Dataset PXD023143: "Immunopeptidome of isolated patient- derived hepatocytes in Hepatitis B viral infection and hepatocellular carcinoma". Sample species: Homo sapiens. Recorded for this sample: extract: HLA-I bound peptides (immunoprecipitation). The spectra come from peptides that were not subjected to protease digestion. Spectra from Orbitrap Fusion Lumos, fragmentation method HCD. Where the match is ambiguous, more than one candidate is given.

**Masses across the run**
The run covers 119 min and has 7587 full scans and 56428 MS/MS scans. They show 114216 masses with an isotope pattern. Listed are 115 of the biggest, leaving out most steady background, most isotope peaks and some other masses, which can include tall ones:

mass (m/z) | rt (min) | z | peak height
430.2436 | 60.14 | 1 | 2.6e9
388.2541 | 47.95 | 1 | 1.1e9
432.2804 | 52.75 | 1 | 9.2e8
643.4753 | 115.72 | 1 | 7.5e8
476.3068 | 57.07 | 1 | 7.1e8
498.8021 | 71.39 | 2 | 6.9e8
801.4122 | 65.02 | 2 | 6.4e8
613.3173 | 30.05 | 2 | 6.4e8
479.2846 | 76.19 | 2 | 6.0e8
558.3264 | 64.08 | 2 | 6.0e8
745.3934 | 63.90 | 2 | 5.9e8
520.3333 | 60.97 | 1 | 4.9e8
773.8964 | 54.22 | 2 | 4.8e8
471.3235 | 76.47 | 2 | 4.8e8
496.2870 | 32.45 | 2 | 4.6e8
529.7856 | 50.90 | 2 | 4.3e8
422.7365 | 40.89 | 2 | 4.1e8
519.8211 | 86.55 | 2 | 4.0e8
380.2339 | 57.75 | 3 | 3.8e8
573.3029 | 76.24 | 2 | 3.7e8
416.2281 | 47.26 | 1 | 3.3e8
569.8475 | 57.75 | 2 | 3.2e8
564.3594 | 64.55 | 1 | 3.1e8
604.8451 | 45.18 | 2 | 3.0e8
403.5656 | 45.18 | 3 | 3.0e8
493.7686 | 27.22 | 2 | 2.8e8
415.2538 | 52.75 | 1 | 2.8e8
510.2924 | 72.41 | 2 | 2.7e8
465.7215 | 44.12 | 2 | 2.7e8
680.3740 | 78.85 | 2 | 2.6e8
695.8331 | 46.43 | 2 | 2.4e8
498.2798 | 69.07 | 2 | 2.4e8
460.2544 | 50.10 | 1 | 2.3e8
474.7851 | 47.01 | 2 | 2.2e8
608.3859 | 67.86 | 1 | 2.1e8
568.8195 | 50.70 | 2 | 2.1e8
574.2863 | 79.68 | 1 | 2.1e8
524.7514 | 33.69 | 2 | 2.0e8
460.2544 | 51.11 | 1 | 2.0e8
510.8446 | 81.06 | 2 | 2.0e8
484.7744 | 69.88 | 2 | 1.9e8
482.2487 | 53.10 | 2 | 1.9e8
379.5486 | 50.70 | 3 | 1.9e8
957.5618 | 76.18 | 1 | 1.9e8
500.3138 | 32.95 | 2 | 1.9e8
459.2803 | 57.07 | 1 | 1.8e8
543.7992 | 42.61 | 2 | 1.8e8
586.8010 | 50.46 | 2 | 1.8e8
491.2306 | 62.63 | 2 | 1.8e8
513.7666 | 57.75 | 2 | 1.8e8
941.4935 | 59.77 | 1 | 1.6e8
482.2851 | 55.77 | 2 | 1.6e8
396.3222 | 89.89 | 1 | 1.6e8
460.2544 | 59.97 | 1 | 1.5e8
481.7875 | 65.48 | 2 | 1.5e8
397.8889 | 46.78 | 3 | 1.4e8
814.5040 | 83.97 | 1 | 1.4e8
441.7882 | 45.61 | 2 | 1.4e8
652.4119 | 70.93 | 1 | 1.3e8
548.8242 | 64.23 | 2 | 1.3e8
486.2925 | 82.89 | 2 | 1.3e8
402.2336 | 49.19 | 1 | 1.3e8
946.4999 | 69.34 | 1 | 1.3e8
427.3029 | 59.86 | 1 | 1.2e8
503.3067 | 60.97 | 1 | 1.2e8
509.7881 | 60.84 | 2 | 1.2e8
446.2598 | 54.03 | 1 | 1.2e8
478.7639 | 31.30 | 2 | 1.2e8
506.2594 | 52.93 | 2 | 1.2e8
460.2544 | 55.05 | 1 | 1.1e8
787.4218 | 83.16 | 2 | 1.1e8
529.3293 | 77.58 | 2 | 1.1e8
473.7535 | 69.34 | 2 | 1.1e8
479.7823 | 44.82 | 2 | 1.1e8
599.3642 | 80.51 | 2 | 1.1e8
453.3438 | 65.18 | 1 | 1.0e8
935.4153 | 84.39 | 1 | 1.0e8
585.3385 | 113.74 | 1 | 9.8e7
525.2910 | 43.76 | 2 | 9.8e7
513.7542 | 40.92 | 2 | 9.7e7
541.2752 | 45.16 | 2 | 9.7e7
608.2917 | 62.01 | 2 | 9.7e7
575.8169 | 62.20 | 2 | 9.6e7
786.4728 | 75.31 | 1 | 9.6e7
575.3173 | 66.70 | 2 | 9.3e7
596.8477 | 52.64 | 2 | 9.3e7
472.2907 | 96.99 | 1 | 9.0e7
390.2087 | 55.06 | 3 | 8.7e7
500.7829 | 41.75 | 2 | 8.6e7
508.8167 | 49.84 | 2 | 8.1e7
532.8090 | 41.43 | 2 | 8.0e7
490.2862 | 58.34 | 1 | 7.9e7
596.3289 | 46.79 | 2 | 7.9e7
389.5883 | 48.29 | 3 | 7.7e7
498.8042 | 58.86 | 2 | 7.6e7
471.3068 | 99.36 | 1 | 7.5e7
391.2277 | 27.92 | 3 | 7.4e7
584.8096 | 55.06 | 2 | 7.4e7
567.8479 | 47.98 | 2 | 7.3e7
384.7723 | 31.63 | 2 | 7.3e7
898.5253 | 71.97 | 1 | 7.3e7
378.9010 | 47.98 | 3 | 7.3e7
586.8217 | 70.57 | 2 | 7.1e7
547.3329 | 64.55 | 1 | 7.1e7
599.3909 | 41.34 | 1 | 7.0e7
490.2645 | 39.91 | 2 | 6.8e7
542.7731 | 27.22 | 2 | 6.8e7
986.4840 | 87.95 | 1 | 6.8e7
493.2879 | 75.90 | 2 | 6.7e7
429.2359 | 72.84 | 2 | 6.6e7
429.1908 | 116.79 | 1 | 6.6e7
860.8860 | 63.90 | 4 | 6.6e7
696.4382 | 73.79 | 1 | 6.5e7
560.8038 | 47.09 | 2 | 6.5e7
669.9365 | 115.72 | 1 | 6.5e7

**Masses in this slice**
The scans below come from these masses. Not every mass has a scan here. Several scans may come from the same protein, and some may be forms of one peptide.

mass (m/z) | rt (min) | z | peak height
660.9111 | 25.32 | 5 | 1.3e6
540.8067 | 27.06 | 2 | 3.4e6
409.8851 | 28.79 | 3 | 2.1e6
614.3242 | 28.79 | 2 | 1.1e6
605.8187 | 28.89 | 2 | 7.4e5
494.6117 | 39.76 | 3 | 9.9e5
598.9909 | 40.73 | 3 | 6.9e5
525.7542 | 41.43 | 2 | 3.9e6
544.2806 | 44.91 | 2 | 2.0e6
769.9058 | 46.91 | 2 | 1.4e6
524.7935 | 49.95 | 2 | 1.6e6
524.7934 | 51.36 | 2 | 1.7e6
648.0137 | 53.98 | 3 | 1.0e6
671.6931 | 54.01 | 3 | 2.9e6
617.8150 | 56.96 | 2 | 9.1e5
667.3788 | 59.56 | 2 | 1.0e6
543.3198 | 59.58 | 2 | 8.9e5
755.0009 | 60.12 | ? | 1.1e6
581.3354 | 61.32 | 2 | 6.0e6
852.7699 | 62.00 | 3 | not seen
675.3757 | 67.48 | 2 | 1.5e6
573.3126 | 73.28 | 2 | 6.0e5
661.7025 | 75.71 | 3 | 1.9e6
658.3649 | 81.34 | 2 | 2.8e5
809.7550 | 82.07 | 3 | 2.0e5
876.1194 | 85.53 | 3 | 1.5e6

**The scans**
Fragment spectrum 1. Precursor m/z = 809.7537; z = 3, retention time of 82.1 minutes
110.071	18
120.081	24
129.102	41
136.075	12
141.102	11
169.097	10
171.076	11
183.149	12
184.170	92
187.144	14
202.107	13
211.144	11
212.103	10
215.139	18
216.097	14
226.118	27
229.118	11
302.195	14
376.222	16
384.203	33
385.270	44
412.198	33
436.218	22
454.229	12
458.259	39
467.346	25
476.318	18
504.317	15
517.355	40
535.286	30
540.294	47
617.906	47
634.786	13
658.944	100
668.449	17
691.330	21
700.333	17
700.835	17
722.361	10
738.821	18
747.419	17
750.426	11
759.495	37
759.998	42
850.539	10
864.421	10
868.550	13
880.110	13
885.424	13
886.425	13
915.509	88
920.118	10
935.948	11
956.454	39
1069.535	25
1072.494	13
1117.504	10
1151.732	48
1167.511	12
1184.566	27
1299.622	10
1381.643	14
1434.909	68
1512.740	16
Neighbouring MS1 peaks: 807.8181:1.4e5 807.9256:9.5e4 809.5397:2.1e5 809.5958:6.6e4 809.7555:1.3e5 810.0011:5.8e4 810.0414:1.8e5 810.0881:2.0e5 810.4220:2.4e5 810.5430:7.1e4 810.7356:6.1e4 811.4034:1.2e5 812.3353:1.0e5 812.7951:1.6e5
Top candidate: ITAQNHGYALDNTLPAGWKPLF, probability 99%
Annotation: y8 915.509; int(PAGWK) 540.294; b9 956.454; y8^2 458.259; int(PAGW) 412.198; int(PAG) 226.118; b11 1184.566; b10 1069.535; immonium F 120.081; b13-H2O^2 691.330; b2 215.139; immonium H 110.071; b13^2 13C 700.835; b13^2 700.333; y6 747.419; b14 1512.740; y3 376.222; y4 504.317; a2 187.144; b13-H2O 1381.643; b8 13C 886.425; b8 885.424; immonium Y 136.075; b7 722.361

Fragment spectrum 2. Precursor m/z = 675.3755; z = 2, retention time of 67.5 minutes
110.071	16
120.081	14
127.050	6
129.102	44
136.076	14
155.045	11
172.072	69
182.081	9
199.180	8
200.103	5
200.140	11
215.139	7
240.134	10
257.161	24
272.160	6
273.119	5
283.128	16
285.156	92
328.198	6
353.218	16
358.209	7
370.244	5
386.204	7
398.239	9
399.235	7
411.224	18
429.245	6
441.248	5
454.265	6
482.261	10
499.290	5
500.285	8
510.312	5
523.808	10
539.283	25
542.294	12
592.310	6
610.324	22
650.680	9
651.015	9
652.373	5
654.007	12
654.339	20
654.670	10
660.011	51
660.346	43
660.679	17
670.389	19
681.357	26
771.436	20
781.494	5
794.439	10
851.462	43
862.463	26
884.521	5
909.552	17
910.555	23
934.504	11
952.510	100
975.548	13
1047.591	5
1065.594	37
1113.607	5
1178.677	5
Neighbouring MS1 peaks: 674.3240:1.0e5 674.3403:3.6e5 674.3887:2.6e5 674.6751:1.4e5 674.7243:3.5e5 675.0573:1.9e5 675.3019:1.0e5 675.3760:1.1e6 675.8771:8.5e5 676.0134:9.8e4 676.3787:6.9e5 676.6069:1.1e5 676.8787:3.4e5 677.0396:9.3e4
Top candidate: GNLITGLAAGAKTY, probability 99%
Annotation: y10 952.510; b3 285.156; b2 172.072; y9 851.462; y11 1065.594; y7 681.357; y5 539.283; a3 257.161; y6 610.324; y3 411.224; y2 283.128; immonium Y 136.076; b2-NH3 155.045; y10-H2O 934.504; int(AK) 200.140; y8 794.439; y4 482.261; y1 182.081; b4 398.239; int(IT) 215.139; int(GAKT) 358.209; int(AGAK) 328.198; y6-H2O 592.310; int(ITG) 272.160; b5 499.290; a4 370.244; y12 1178.677; y11-H2O 1047.591; b7-NH3 652.373; int(AAG) 200.103
Probable co-eluting peptide: RLVLEVAQHLGESTVRTI, charge 3, m/z 674.39; its peaks: b7 781.494; y8 862.463; b8 909.552; y9 975.548

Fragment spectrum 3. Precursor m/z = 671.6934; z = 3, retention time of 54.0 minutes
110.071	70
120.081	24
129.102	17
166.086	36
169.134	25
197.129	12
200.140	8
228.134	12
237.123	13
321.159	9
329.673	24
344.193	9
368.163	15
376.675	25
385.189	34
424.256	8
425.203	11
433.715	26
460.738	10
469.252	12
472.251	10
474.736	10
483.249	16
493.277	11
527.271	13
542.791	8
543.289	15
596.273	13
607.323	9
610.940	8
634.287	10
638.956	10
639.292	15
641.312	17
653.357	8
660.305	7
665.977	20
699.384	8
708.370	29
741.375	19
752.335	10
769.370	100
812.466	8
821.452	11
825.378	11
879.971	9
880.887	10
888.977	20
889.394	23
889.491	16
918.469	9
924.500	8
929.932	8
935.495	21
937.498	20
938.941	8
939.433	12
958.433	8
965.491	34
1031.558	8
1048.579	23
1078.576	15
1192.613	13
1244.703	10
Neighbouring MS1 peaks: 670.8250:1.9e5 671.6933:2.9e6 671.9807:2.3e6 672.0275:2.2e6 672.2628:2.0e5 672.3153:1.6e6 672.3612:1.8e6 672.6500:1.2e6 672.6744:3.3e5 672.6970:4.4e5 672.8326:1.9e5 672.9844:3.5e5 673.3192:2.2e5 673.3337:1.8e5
Top candidate: ANRGQNQPVLNITNKQAF, probability 99%
Annotation: b7 769.370; y1 166.086; b9 965.491; b7^2 385.189; y6 708.370; b8^2 433.715; int(PV-CO) 169.134; b7-NH3^2 376.675; immonium F 120.081; y9 1048.579; y8 935.495; a9 937.498; b16^2 888.977; a7 741.375; b6 641.312; b9^2 483.249; b10 1078.576; b11 1192.613; y2 237.123; b5 527.271; int(LN) 228.134; int(PV) 197.129; y7 821.452; y4 493.277; b8-NH3^2 425.203; int(TNKQ) 472.251; y11 1244.703; b9-NH3^2 474.736; int(TNK) 344.193; b6^2 321.159; y5 607.323; y8-NH3 918.469; b16-H2O^2 879.971; b17^2 924.500; b12^2 653.357; int(LN-CO) 200.140; y9-NH3 1031.558; int(PVLN) 424.256

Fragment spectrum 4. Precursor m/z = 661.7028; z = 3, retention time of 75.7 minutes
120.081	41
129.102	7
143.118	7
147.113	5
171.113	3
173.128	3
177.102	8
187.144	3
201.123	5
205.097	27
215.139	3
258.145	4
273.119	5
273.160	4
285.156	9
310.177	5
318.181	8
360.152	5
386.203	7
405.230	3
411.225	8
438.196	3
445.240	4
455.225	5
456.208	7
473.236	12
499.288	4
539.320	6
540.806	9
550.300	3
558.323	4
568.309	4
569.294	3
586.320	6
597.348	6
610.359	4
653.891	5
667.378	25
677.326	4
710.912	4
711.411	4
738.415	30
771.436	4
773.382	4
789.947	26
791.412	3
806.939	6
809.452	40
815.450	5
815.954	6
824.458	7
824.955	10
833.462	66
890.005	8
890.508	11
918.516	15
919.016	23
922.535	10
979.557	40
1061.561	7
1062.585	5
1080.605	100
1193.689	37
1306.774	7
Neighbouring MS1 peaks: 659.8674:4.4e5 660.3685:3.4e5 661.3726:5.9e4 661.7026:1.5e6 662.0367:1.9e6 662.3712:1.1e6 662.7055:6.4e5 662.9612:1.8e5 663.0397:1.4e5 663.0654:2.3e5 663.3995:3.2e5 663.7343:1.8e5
Top candidate: FGISTGNLITGLAAGAKTYK, probability 99%
Annotation: y11 1080.605; y17^2 833.462; immonium F 120.081; y8 809.452; y10 979.557; y12 1193.689; y7 738.415; b2 205.097; y16^2 789.947; y6 667.378; y19^2 13C 919.016; y19^2 918.516; y18^2 13C 890.508; y9 922.535; y17-NH3^2 824.955; y11^2 540.806; int(GNL) 285.156; b3 318.181; y18^2 890.005; a2 177.102; y3 411.225; y17-H2O^2 824.458; int(TGNL) 386.203; y1-H2O 129.102; int(GI-CO) 143.118; y13 1306.774; b11 1061.561; y4 539.320; y12^2 597.348; int(IS) 201.123; y11-H2O 1062.585; y2 310.177; int(STGN) 360.152; int(TGN) 273.119; y1 147.113; y13^2 653.891; int(GIS) 258.145; y5 610.359; y14^2 13C 711.411; y14^2 710.912; b8-NH3 773.382; b7 677.326; int(IS-CO) 173.128; y8^2 405.230; int(IT) 215.139; int(IT-CO) 187.144; int(GI) 171.113

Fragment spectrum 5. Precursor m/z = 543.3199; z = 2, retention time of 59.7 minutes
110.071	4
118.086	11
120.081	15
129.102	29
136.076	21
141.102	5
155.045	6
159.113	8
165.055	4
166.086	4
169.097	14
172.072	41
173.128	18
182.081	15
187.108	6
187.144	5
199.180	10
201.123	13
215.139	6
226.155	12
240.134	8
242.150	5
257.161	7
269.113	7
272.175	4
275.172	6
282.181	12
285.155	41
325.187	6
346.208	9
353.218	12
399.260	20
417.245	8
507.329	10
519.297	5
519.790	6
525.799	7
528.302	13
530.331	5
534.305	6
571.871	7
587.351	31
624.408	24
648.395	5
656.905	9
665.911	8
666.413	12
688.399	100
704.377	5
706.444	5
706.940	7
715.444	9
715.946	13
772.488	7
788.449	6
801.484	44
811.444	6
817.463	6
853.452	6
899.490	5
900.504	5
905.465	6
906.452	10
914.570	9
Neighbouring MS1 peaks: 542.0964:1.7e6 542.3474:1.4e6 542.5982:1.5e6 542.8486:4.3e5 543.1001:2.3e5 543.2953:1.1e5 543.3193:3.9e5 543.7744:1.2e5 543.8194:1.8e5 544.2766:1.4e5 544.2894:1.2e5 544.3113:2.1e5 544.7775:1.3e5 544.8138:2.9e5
Against scan 2, this peptide measures about 264.11 Da lighter. Shared peaks include that scan's b2 and b3. Moved by the same mass: that scan's y5 to 275.172 (y3 here), y6 to 346.208 (y4 here), y7 to 417.245 (y5 here), y8 to 530.331 (y6 here), y9 to 587.351 (y7 here).
Top candidate: GNLITGLAAGAK, probability 99%
Annotation: y8 688.399; y9 801.484; b3 285.155; b2 172.072; y7 587.351; y1-H2O 129.102; y2-NH3 201.123; y4 346.208; y10 914.570; y5 417.245; a3 257.161; y3 275.172; b2-NH3 155.045; int(IT) 215.139; int(IT-CO) 187.144; y6 530.331; int(GLA) 242.150

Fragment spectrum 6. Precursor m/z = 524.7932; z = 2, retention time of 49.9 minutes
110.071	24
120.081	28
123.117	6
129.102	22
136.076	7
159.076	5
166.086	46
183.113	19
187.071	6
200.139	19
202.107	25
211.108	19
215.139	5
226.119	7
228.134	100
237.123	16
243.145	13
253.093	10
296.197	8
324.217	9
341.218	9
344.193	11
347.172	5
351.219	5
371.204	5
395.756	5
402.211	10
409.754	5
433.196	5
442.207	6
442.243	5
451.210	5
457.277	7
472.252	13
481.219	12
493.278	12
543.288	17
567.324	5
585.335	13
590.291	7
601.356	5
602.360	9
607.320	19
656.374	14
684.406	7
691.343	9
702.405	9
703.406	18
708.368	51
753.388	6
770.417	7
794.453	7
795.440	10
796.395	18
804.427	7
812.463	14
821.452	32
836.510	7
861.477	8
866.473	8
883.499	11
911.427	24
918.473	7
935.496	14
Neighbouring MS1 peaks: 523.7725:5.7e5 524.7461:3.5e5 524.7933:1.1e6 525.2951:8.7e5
Relative to scan 3, this peptide measures about 964.49 Da lighter. Shared peaks include scan 3's y1, y2, y4, y5, y6, y7 and y8.
Top candidate: LNITNKQAF, probability 99%
Annotation: b2 228.134; y6 708.368; y1 166.086; y7 821.452; immonium F 120.081; a2 200.139; b2-NH3 211.108; y5 607.320; y2 237.123; y8 935.496; b7 812.463; int(TNKQ) 472.252; int(NK) 243.145; y4 493.278; int(TNK) 344.193; b8 883.499; b7-NH3 795.440; b3 341.218; y6-NH3 691.343; b8-NH3 866.473; int(ITNK) 457.277; y7-NH3 804.427; b7-H2O 794.453; b6 684.406; y5-NH3 590.291; y8-NH3 918.473; int(NKQ) 371.204; y3-H2O 347.172; int(IT) 215.139; int(NKQA) 442.243

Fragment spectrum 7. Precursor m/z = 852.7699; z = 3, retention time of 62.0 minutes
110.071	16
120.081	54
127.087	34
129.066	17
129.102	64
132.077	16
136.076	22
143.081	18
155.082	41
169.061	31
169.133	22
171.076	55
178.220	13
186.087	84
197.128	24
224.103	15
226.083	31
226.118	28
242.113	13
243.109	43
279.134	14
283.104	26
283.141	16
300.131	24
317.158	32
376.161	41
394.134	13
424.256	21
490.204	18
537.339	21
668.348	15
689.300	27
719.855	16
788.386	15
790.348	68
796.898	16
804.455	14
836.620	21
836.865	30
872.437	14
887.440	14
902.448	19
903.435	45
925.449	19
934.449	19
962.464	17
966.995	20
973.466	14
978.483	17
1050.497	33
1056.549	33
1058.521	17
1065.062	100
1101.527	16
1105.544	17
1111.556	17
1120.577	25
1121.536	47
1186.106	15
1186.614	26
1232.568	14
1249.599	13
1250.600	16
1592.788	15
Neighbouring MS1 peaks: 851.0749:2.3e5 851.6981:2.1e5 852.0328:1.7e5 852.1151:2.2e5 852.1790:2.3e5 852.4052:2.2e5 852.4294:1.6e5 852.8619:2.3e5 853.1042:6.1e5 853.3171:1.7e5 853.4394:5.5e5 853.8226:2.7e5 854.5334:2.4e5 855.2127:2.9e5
Top candidate: GQNQPVLNITNKQAFITAQNHGY, probability 99%
Annotation: y19^2 1065.062; b2 186.087; y7 790.348; immonium F 120.081; y10 1121.536; y8 903.435; int(QN) 243.109; y3 376.161; y9 1050.497; y19-NH3^2 1056.549; b2-NH3 169.061; int(QP) 226.118; y6 689.300; y21^2 13C 1186.614; b3-NH3 283.104; y20-NH3^2 1120.577; int(PV) 197.128; b3 300.131; int(PV-CO) 169.133; immonium Y 136.076; int(PVLN) 424.256; int(PVLNI) 537.339; y17^2 966.995; y4 490.204; y14^2 796.898; y11 13C 1250.600; immonium H 110.071; y14 1592.788; y14-NH3^2 788.386; y21^2 1186.106; y11-NH3 1232.568; y11 1249.599

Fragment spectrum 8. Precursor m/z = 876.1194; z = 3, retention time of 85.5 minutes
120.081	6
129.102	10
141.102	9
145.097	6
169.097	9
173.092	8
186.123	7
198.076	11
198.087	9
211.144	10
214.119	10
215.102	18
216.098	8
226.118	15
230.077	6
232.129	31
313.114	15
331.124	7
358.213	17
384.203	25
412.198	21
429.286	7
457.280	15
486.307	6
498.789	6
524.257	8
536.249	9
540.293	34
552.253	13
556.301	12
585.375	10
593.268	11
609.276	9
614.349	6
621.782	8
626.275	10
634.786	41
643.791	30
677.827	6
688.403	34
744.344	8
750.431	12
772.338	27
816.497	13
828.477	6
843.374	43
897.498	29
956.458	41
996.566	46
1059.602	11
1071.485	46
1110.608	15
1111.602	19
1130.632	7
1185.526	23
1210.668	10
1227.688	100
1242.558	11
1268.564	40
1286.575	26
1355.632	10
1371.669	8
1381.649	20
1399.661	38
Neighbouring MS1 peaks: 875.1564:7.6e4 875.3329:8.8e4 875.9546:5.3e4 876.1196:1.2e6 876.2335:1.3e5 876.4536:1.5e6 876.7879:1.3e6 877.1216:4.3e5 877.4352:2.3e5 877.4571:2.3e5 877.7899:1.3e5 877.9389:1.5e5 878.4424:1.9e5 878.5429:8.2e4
Top candidate: TAQNHGYALDNTLPAGWKPLFVNV, probability 99%
Annotation: y11 1227.688; b10 1071.485; b8 843.374; b9 956.458; b12-H2O^2 634.786; b12-H2O 1268.564; b13 1399.661; y6 688.403; int(PAGWK) 540.293; y2 232.129; b12^2 643.791; b7 772.338; b12 1286.575; b11 1185.526; int(PAGW) 412.198; b13-H2O 1381.649; y2-NH3 215.102; int(PLF) 358.213; int(PLFV) 457.280; int(DNT-H2O) 313.114; int(PAG) 226.118; y7 816.497; b5 552.253; b11^2 593.268; y9 1059.602; y2-H2O 214.119; int(LP) 211.144; y11-NH3 1210.668; int(NT-H2O) 198.087; int(PA) 169.097; b10^2 536.249; b6 609.276; int(PA-CO) 141.102; int(NT) 216.098; a13 1371.669; b2 173.092; a5 524.257; a7 744.344; int(DNT) 331.124; y10 1130.632; a2 145.097; int(KPLF) 486.307; immonium F 120.081; int(DN) 230.077; y11^2 614.349

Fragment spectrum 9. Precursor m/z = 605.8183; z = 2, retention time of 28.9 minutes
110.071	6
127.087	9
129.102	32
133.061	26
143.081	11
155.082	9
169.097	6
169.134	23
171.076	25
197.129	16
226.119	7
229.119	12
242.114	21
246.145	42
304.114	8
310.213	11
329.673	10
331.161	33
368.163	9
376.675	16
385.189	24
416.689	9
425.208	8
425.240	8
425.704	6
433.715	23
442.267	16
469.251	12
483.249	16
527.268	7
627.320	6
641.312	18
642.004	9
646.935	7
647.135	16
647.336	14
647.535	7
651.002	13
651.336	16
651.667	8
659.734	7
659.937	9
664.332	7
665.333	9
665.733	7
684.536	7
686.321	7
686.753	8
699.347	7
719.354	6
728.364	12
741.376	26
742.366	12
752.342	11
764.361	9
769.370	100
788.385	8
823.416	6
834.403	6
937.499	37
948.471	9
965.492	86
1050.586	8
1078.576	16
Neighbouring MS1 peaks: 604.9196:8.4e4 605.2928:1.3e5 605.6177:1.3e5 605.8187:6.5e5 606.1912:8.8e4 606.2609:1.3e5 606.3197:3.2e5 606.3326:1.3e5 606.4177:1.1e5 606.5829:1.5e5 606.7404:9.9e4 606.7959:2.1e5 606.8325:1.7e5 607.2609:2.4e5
Against scan 3, this peptide measures about 802.44 Da lighter. The peaks in common include scan 3's b5, b6, b7, b7^2, b8^2, b9, b9^2 and b10. Moved by the same mass: scan 3's y8 to 133.061 (y1 here), y9 to 246.145 (y2 here), y11 to 442.267 (y4 here).
Top candidate: ANRGQNQPVLN, probability 99%
Annotation: b7 769.370; b9 965.492; y2 246.145; a9 937.499; a7 741.376; y1 133.061; b7^2 385.189; b8^2 433.715; int(PV-CO) 169.134; b6 641.312; b10 1078.576; y4 442.267; b9^2 483.249; b7-NH3^2 376.675; int(PV) 197.129; y2-NH3 229.119; b7-NH3 752.342; int(PVL) 310.213; b9-NH3 948.471; a10 1050.586; y4-NH3 425.240; b5 527.268; int(QP) 226.119

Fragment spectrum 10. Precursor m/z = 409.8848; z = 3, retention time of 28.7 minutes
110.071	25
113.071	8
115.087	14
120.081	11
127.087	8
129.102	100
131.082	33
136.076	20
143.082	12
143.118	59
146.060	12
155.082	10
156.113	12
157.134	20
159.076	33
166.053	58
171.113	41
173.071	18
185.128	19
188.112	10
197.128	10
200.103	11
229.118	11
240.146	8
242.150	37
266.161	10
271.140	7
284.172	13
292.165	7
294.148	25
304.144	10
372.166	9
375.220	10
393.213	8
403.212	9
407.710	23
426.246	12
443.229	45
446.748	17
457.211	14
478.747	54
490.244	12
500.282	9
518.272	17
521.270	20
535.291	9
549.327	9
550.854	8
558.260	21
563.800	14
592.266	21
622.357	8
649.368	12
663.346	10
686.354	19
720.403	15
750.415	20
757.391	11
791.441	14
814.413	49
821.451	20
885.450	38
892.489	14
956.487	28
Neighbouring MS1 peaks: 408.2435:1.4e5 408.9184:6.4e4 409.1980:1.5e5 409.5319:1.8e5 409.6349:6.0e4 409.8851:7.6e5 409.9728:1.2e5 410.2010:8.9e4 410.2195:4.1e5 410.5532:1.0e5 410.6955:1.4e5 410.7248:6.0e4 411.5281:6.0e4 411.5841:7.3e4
Top candidate: TGLAAGAKTYKM[Oxidation], probability 99%
Annotation: y1 166.053; y9^2 478.747; y7 814.413; y8^2 443.229; y8 885.450; int(GLA) 242.150; a2 131.082; b2 159.076; y9 956.487; y2 294.148; y7^2 407.710; y4 558.260; y7-CH4SO 750.415; immonium Y 136.076; y8-CH4SO 821.451; y5 686.354; y9-CH4SO^2 446.748; y9-CH4SO 892.489; y3 457.211; y11^2 563.800; y6 757.391; int(AAG) 200.103; y10^2 535.291; y3-CH4SO 393.213; y5-CH4SO 622.357; int(AAGA) 271.140

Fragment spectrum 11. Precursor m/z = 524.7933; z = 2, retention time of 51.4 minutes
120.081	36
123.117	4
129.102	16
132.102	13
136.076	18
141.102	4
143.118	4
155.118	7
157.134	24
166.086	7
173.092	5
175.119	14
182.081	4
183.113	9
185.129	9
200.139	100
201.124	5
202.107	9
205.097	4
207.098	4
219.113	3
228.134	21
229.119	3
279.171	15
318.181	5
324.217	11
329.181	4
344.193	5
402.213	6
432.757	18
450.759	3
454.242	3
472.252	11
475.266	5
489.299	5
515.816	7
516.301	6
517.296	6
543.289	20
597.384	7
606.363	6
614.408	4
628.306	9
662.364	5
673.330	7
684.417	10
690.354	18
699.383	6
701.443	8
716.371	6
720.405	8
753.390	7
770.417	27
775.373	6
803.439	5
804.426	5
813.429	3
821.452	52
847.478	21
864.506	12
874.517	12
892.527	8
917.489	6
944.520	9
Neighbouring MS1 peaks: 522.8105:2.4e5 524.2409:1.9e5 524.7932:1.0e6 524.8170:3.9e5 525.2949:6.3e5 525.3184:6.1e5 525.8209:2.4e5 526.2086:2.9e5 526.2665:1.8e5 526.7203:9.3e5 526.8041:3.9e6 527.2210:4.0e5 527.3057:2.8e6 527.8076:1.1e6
Top candidate: NITNKQAFI, probability 99%
Annotation: a2 200.139; y7 821.452; immonium F 120.081; b7 770.417; b2 228.134; y2 279.171; y1 132.102; int(TNKQ) 472.252; y6 720.405; b7-NH3 753.390; b6 699.383; b8 917.489; y5 606.363; int(TNK) 344.193; int(KQAF) 475.266; y7-H2O 803.439; y7-NH3 804.426; b3 329.181; int(AF) 219.113

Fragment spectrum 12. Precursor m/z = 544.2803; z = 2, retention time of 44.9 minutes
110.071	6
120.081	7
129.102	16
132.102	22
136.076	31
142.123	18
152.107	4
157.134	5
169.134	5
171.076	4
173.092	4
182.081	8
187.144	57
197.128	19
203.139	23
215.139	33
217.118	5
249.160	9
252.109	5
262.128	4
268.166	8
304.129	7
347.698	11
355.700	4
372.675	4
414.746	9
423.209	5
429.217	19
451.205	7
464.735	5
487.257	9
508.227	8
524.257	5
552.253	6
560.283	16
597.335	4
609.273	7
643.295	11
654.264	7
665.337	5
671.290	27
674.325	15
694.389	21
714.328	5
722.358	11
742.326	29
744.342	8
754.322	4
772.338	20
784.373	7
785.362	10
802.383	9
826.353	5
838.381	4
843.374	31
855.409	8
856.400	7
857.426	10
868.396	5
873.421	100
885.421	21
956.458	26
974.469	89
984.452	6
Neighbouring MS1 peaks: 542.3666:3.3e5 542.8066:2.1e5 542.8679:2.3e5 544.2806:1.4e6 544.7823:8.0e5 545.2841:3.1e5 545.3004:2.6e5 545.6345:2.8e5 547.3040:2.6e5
Compared with scan 1, this peptide measures about 1339.69 Da lighter. Shared peaks include scan 1's b2, b7, b8 and b9.
Top candidate: ITAQNHGYAL, probability 99%
Annotation: y8 873.421; y9 974.469; a2 187.144; b2 215.139; immonium Y 136.076; b9 956.458; y2 203.139; y1 132.102; b8 885.421; b2-H2O 197.128; y5 560.283; y6 674.325; b7 722.358; a8 857.426; y7-NH3 785.362; y7 802.383; b3-H2O 268.166; y8-NH3 856.400; int(AQNH) 451.205; immonium H 110.071; b8-NH3 868.396; int(NH) 252.109; b6 665.337; int(TA) 173.092

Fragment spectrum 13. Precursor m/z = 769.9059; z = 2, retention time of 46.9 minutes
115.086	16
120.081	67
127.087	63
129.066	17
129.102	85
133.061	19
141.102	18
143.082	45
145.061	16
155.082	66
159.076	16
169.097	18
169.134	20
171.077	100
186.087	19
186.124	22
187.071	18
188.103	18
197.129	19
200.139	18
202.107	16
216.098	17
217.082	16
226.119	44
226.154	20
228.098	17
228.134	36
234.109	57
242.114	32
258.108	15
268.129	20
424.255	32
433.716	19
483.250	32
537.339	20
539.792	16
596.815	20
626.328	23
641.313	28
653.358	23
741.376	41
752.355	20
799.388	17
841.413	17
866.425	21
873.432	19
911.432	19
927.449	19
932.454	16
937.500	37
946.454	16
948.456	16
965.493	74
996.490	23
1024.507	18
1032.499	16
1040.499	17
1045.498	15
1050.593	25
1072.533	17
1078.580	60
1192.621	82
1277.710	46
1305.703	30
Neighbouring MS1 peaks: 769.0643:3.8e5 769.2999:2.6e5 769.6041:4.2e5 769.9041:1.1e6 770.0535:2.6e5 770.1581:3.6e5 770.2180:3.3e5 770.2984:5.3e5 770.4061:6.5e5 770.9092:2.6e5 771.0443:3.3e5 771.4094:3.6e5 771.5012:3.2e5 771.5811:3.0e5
Against scan 9, the neutral mass is about 328.18 Da heavier. The peaks in common include that scan's b6, b8^2, b9, b9^2, b10 and y1.
Top candidate: ANRGQNQPVLNITN, probability 99%
Annotation: b11 1192.621; b9 965.493; b10 1078.580; y2 234.109; a12 1277.710; a9 937.500; b9^2 483.250; int(PVLN) 424.255; b12 1305.703; b6 641.313; b12^2 653.358; b8 866.425; b11^2 596.815; int(PVLNI) 537.339; b8^2 433.716; y1 133.061; b2 186.087; y2-H2O 216.098; b10^2 539.792; y2-NH3 217.082

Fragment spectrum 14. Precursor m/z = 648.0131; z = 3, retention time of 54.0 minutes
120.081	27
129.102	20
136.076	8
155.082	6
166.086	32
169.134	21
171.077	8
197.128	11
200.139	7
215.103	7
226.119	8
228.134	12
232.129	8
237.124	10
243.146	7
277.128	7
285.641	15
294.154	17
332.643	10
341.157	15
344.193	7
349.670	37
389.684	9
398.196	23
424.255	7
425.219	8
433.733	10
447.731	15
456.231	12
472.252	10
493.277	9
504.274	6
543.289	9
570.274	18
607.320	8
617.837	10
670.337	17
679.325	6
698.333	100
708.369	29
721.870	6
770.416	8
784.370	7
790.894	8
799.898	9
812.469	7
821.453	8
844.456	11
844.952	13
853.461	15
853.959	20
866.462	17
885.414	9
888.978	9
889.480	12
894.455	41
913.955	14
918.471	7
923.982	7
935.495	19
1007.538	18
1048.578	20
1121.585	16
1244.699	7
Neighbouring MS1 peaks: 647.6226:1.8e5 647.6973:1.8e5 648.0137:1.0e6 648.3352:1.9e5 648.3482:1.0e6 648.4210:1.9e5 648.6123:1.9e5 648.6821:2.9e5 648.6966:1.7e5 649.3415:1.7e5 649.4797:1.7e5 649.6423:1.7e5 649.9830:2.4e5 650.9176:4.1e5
Against scan 3, this peptide measures about 71.04 Da lighter. The peaks in common include scan 3's y2, y4, y5, y6, y7, y8, y9 and y11. Shifted by that mass, divided by the ion's charge: that scan's b5 to 456.231 (b4 here), b6 to 570.274 (b5 here), b6^2 to 285.641 (b5^2 here), b7 to 698.333 (b6 here), b7^2 to 349.670 (b6^2 here).
Top candidate: NRGQNQPVLNITNKQAF, probability 99%
Annotation: b6 698.333; b8 894.455; b6^2 349.670; y1 166.086; y6 708.369; immonium F 120.081; b7^2 398.196; int(PV-CO) 169.134; y9 1048.578; b15^2 13C 853.959; y8 935.495; b5 570.274; b9 1007.538; a6 670.337; a8 866.462; b10 1121.585; b15^2 853.461; b5^2 285.641; b8^2 447.731; b6-NH3^2 341.157; b15-NH3^2 844.952; b16^2 13C 889.480; b4 456.231; int(LN) 228.134; b15-H2O^2 844.456; int(PV) 197.128; y2 237.124; int(TNKQ) 472.252; b11^2 617.837; b16^2 888.978; y4 493.277; b7-NH3^2 389.684; int(QP) 226.119; y7 821.453; y5 607.320; int(PVLN) 424.255; int(TNK) 344.193; y11 1244.699; y8-NH3 918.471; int(NK) 243.146; int(LN-CO) 200.139; b5-NH3^2 277.128; b9^2 504.274

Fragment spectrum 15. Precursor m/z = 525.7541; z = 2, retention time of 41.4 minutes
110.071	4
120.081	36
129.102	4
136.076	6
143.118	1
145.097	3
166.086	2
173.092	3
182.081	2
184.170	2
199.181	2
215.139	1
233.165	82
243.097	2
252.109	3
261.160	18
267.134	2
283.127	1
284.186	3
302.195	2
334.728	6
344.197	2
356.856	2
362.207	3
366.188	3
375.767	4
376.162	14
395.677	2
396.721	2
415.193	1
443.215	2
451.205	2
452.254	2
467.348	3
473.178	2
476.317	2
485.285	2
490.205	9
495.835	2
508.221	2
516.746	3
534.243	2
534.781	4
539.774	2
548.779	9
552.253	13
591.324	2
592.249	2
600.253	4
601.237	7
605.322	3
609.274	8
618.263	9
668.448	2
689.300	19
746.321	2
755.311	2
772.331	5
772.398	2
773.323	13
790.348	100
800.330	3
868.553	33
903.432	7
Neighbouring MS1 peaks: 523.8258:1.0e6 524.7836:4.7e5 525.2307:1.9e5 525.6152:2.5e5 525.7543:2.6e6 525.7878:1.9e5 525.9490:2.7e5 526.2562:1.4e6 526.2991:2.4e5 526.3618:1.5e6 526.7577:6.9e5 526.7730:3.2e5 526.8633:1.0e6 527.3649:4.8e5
Against scan 7, the neutral mass is about 1505.79 Da lighter. Shared peaks include scan 7's y3, y4, y6, y7 and y8.
Top candidate: FITAQNHGY, probability 99%
Annotation: y7 790.348; a2 233.165; immonium F 120.081; y6 689.300; b2 261.160; y3 376.162; y7-NH3 773.323; y4 490.205; y5 618.263; y8 903.432; y5-NH3 601.237; immonium Y 136.076; y7-H2O 772.331; immonium H 110.071; int(TA) 173.092; b3 362.207; int(NH) 252.109; parent-H2O^2 516.746; int(TA-CO) 145.097; y4-NH3 473.178; b3-H2O 344.197; y1 182.081; y8-H2O^2 443.215; y7^2 395.677; int(AQNH) 451.205; int(IT) 215.139; int(TAQN) 415.193

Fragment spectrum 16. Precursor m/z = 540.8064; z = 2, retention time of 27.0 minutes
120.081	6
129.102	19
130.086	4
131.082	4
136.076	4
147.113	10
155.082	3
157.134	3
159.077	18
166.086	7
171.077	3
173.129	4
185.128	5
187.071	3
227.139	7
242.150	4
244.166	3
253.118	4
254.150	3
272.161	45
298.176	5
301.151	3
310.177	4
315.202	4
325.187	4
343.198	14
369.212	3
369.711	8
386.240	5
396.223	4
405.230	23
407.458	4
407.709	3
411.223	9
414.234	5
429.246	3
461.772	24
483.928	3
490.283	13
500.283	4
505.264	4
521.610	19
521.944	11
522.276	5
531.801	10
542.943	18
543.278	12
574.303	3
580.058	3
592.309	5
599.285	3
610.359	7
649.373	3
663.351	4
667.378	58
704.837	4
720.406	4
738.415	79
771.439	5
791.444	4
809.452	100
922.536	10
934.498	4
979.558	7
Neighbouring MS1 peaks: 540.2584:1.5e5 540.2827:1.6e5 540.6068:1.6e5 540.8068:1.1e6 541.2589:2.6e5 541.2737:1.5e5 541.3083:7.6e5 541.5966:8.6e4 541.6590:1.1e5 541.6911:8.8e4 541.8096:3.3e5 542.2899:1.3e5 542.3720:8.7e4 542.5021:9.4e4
Compared with scan 4, this peptide measures about 902.49 Da lighter. Shared peaks include that scan's y3, y5, y6, y7, y8, y8^2, y9 and y10. Moved by the same mass: scan 4's b11 to 159.077 (b2 here).
Top candidate: TGLAAGAKTYK, probability 99%
Annotation: y8 809.452; y7 738.415; y6 667.378; b3 272.161; y9^2 461.772; y8^2 405.230; y1-H2O 129.102; b2 159.077; b4 343.198; y10^2 490.283; parent-H2O^2 531.801; y9 922.536; y1 147.113; y3 411.223; y7^2 369.711; y5 610.359; y10 979.558; int(LA) 185.128; a5 386.240; b5 414.234; b9 771.439; y7-H2O 720.406; b4-H2O 325.187; b10 934.498; y1-NH3 130.086; y8-H2O 791.444; immonium Y 136.076; y2 310.177; a4 315.202; int(GLA) 242.150; a2 131.082; b5-H2O 396.223; b3-H2O 254.150; int(LA-CO) 157.134; y6-H2O 649.373; a3 244.166

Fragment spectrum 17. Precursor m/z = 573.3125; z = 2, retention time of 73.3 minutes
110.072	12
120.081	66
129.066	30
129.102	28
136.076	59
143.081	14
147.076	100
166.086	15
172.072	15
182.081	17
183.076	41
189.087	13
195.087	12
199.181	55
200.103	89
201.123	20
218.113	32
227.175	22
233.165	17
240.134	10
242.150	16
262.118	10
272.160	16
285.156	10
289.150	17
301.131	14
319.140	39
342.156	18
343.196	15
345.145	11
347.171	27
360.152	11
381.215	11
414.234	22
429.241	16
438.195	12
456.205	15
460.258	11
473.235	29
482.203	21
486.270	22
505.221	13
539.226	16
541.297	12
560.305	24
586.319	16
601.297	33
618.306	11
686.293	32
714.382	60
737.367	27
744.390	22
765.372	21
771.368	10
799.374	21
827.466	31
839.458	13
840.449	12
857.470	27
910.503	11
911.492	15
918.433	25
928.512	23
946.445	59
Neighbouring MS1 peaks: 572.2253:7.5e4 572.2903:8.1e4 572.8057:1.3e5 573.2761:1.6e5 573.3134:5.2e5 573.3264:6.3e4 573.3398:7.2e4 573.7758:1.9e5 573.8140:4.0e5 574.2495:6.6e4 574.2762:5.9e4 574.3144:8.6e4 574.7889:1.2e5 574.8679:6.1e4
Top candidate: STGNLITGLAAGA, probability 99%
Annotation: y2 147.076; y3-H2O 200.103; y3 218.113; y2-H2O 129.066; b5 473.235; b9 857.470; y7 560.305; b10 928.512; b8 744.390; y4 289.150; b6 586.319; int(ITG) 272.160; int(GLA) 242.150; int(TGLA) 343.196; b10-NH3 911.492; b5-NH3 456.205; b9-H2O 839.458; b2 189.087; b9-NH3 840.449; b4 360.152; b10-H2O 910.503; int(GNL) 285.156

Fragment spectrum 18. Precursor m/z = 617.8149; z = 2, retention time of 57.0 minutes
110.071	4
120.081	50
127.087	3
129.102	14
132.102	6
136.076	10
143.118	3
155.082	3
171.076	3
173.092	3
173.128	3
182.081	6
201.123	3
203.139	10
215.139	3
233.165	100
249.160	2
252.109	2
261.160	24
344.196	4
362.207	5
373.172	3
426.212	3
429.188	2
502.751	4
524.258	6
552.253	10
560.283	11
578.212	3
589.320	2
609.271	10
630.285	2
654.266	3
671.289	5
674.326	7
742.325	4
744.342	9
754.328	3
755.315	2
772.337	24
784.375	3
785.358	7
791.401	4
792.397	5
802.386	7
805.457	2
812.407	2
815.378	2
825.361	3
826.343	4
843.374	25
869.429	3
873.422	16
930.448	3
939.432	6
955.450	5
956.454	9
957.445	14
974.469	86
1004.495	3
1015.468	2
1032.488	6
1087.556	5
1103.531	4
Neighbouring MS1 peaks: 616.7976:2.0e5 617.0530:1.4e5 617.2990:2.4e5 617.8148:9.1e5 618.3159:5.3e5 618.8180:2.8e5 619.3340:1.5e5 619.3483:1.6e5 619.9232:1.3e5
Compared with scan 12, this peptide measures about 147.07 Da heavier. Recurring here: scan 12's y1, y2, y5, y6, y7, y8 and y9. Shifted by that mass: scan 12's b2 to 362.207 (b3 here), b6 to 812.407 (b7 here), b7 to 869.429 (b8 here), b8 to 1032.488 (b9 here), b9 to 1103.531 (b10 here).
Top candidate: FITAQNHGYAL, probability 99%
Annotation: a2 233.165; y9 974.469; immonium F 120.081; b2 261.160; y8 873.422; y9-NH3 957.445; y5 560.283; immonium Y 136.076; y2 203.139; y9-H2O 956.454; y6 674.326; y7-NH3 785.358; y7 802.386; b9 1032.488; y1 132.102; y10 1087.556; b3 362.207; b10 1103.531; b3-H2O 344.196; immonium H 110.071; int(TA-H2O) 155.082; b8 869.429; a9 1004.495; b8-H2O^2 426.212; int(TA) 173.092; int(IT) 215.139; int(NH) 252.109; b9-NH3 1015.468; int(HGYA) 429.188; b7 812.407

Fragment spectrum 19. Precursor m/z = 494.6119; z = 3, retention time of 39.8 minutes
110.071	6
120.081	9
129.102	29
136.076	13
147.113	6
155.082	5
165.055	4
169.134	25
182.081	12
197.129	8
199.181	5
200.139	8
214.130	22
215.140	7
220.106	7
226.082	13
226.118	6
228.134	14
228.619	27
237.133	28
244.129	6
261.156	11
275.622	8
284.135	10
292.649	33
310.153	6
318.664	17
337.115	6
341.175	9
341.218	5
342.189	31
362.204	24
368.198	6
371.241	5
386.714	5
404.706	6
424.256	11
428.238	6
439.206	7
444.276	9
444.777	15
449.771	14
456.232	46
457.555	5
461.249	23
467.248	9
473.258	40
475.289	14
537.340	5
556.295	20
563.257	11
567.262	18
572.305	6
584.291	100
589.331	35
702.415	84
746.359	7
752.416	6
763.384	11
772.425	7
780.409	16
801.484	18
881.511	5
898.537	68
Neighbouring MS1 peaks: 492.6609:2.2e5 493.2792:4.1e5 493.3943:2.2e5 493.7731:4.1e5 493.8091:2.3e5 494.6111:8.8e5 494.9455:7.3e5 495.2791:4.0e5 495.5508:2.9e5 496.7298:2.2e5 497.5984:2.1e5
Top candidate: RGQNQPVLNITNK, probability 99%
Annotation: b5 584.291; y6 702.415; y8 898.537; b4 456.232; y5 589.331; b5^2 292.649; b3 342.189; y1-H2O 129.102; b4^2 228.619; int(PV-CO) 169.134; y3 362.204; b2 214.130; a5 556.295; y7 801.484; b5-NH3 567.262; b7 780.409; int(LN) 228.134; y8^2 449.771; y4 475.289; b7-NH3 763.384; y2 261.156; int(PVLN) 424.256; b5-NH3^2 284.135; b6^2 341.175; int(LN-CO) 200.139; int(PV) 197.129; b4-NH3 439.206; int(IT) 215.140; b4-NH3^2 220.106; a7 752.416; int(QP) 226.118; y5-NH3 572.305; a4 428.238; y1 147.113; y2-NH3 244.129; int(PVLNI) 537.340; y8-NH3 881.511; int(LNI) 341.218

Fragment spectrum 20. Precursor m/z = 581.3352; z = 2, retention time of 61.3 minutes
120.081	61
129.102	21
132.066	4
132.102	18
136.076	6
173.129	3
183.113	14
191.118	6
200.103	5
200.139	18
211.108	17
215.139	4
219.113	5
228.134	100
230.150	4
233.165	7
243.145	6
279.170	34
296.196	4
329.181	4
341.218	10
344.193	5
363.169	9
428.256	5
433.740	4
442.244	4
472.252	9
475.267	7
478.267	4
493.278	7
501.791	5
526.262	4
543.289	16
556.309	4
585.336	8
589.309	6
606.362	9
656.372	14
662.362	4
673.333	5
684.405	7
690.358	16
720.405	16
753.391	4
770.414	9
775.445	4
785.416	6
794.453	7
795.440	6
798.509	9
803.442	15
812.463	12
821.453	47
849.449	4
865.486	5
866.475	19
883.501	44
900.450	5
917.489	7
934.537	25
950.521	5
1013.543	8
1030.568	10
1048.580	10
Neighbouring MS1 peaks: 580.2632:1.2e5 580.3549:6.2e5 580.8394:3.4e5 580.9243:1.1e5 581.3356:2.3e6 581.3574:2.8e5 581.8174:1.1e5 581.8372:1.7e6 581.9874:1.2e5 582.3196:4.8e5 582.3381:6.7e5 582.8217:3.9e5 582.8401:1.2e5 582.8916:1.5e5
Compared with scan 11, the neutral mass is about 113.08 Da heavier. Shared peaks include that scan's y1, y2, y5, y6 and y7. Shifted by that mass: scan 11's b2 to 341.218 (b3 here), b6 to 812.463 (b7 here), b7 to 883.501 (b8 here), b8 to 1030.568 (b9 here).
Top candidate: LNITNKQAFI, probability 99%
Annotation: b2 228.134; immonium F 120.081; y7 821.453; b8 883.501; y2 279.170; y8 934.537; b8-NH3 866.475; y1 132.102; a2 200.139; b2-NH3 211.108; y6 720.405; y7-H2O 803.442; b7 812.463; b9 1030.568; b3 341.218; y9 1048.580; int(TNKQ) 472.252; y5 606.362; b9-NH3 1013.543; b7-H2O 794.453; b6 684.405; int(KQAF) 475.267; int(NK) 243.145; int(AF-CO) 191.118; b7-NH3 795.440; int(TNK) 344.193; int(QA) 200.103; int(AF) 219.113; b8-H2O 865.486; b8-NH3^2 433.740; b5 556.309; int(NKQA) 442.244; int(IT) 215.139; int(NIT) 329.181; y4 478.267

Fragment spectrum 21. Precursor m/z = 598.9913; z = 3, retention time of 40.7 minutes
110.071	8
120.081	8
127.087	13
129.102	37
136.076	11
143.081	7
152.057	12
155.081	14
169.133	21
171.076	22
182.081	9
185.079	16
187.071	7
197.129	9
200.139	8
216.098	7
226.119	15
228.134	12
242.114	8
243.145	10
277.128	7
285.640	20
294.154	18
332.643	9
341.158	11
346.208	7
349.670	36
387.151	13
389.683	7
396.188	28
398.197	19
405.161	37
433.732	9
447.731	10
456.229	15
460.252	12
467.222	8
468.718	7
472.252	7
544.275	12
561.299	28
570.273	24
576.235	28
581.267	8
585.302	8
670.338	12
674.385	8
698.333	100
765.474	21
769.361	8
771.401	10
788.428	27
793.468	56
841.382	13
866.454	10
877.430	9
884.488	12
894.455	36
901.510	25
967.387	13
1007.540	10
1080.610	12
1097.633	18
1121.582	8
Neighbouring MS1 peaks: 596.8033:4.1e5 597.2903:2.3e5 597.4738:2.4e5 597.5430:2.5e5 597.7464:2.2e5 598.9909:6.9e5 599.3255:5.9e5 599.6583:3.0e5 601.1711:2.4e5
Against scan 14, this peptide measures about 147.07 Da lighter. The peaks in common include scan 14's b5^2, b6, b6^2, b7^2, b8, b8^2, b9 and b10. Moved by the same mass: that scan's y4 to 346.208 (y3 here), y5 to 460.252 (y4 here), y6 to 561.299 (y5 here), y7 to 674.385 (y6 here), y8 to 788.428 (y7 here).
Top candidate: NRGQNQPVLNITNKQA, probability 99%
Annotation: b6 698.333; b6^2 349.670; b8 894.455; y5 561.299; y7 788.428; y8 901.510; b5 570.273; int(PV-CO) 169.133; b5^2 285.640; b7^2 398.197; y10 1097.633; int(QP) 226.119; b4 456.229; y8-NH3 884.488; int(LN) 228.134; a6 670.338; y10-NH3 1080.610; y4 460.252; y5-NH3 544.275; b6-NH3^2 341.158; b8^2 447.731; b9 1007.540; a8 866.454; int(NK) 243.145; y7-NH3 771.401; int(PV) 197.129; b8-NH3 877.430; y6 674.385; b10 1121.582; int(LN-CO) 200.139; int(TNKQ) 472.252; int(TN) 216.098; b7-NH3^2 389.683; y3 346.208; b5-NH3^2 277.128

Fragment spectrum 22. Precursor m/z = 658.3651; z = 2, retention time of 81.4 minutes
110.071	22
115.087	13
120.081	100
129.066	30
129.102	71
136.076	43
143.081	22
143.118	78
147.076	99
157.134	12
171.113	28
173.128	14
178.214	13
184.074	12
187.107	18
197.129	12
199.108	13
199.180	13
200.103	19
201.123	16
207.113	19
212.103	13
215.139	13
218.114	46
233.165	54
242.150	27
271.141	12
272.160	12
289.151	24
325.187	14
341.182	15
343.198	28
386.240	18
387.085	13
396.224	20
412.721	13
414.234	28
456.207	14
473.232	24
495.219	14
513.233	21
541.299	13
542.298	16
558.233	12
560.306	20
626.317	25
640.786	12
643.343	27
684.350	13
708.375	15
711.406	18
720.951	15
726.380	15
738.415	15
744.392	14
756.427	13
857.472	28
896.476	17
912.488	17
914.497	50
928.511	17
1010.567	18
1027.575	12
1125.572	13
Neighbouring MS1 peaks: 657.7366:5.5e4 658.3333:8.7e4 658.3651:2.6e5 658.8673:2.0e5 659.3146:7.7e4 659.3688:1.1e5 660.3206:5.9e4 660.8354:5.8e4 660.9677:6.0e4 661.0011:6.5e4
Compared with scan 17, the neutral mass is about 170.11 Da heavier. Shared peaks include that scan's y2, y3, y4 and y7. Shifted by that mass: that scan's b5 to 643.343 (b7 here), b6 to 756.427 (b8 here), b8 to 914.497 (b10 here), b9 to 1027.575 (b11 here).
Top candidate: GISTGNLITGLAAGA, probability 98%
Annotation: y2 147.076; a2 143.118; b10 914.497; y3 218.114; y2-H2O 129.066; b9 857.472; b2 171.113; int(TGLA) 343.198; int(GLA) 242.150; b7 643.343; b7-NH3 626.317; y4 289.151; b6-NH3 513.233; y7 560.306; y3-H2O 200.103; b10-H2O 896.476; y7-H2O 542.298; b4-H2O 341.182; b8-H2O 738.415; b8 756.427; y4-H2O 271.141; b11 1027.575; int(ITG) 272.160

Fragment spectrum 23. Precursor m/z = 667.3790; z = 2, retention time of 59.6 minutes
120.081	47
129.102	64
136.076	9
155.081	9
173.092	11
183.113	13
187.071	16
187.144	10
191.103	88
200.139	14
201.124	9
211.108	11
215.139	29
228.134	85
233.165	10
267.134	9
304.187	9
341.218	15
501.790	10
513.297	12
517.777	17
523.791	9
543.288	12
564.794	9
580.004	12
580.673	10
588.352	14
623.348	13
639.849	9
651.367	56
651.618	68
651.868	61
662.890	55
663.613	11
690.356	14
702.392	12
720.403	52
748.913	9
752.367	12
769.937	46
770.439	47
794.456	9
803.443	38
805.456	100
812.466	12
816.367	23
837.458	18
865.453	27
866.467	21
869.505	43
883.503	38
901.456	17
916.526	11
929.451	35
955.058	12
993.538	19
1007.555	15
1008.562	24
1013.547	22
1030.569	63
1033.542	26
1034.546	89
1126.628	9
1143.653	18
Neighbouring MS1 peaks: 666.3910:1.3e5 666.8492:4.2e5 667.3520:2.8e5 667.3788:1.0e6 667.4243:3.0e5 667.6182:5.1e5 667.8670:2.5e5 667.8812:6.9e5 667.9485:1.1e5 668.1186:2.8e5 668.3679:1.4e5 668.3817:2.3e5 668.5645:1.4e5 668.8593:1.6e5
Against scan 20, this peptide measures about 172.09 Da heavier. The peaks in common include that scan's b2, b3, b7, b8 and b9. Shifted by that mass: that scan's y1 to 304.187 (y3 here), y7 to 993.538 (y9 here).
Top candidate: LNITNKQAFITA, probability 99%
Annotation: y2 191.103; b2 228.134; b9 1030.569; immonium F 120.081; b8 883.503; b9-NH3 1013.547; b8-NH3 866.467; y9 993.538; b10 1143.653; b3 341.218; a2 200.139; b7 812.466; b2-NH3 211.108; y2-H2O 173.092; b7-H2O 794.456; b10-NH3 1126.628; y3 304.187

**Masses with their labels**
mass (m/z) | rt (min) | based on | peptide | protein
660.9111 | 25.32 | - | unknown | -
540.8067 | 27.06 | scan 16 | TGLAAGAKTYK | CPS1
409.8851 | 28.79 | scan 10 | TGLAAGAKTYKM[Oxidation] | CPS1
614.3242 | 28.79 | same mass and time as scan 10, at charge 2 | TGLAAGAKTYKM[Oxidation] | CPS1
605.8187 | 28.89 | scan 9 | ANRGQNQPVLN | CPS1
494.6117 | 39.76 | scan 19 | RGQNQPVLNITNK | CPS1
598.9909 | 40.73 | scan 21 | NRGQNQPVLNITNKQA | CPS1
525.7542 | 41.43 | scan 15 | FITAQNHGY | CPS1
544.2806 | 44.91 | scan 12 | ITAQNHGYAL | CPS1
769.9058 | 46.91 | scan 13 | ANRGQNQPVLNITN | CPS1
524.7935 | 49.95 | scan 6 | LNITNKQAF | CPS1
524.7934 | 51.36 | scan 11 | NITNKQAFI | CPS1
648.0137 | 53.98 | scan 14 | NRGQNQPVLNITNKQAF | CPS1
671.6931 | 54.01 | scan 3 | ANRGQNQPVLNITNKQAF | CPS1
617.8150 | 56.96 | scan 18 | FITAQNHGYAL | CPS1
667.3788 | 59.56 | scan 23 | LNITNKQAFITA | CPS1
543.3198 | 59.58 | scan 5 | GNLITGLAAGAK | CPS1
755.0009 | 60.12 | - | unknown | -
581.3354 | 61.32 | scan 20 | LNITNKQAFI | CPS1
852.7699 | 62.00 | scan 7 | GQNQPVLNITNKQAFITAQNHGY | CPS1
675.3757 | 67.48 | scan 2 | GNLITGLAAGAKTY | CPS1
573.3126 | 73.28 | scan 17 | STGNLITGLAAGA | CPS1
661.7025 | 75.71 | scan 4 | FGISTGNLITGLAAGAKTYK | CPS1
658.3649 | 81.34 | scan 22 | GISTGNLITGLAAGA | CPS1
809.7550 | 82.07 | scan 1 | ITAQNHGYALDNTLPAGWKPLF | CPS1
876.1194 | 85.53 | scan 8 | TAQNHGYALDNTLPAGWKPLFVNV | CPS1

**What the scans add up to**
- Scans 1, 2, 3, 4, 5, 6, 7, 8, 9, 10, 11, 12, 13, 14, 15, 16, 17, 18, 19, 20, 21, 22 and 23: 23 peptides of Carbamoyl-phosphate synthase [ammonia], mitochondrial (CPS1, P31327). These scans cover residues 291-311 and 314-356 of its 1500 residues.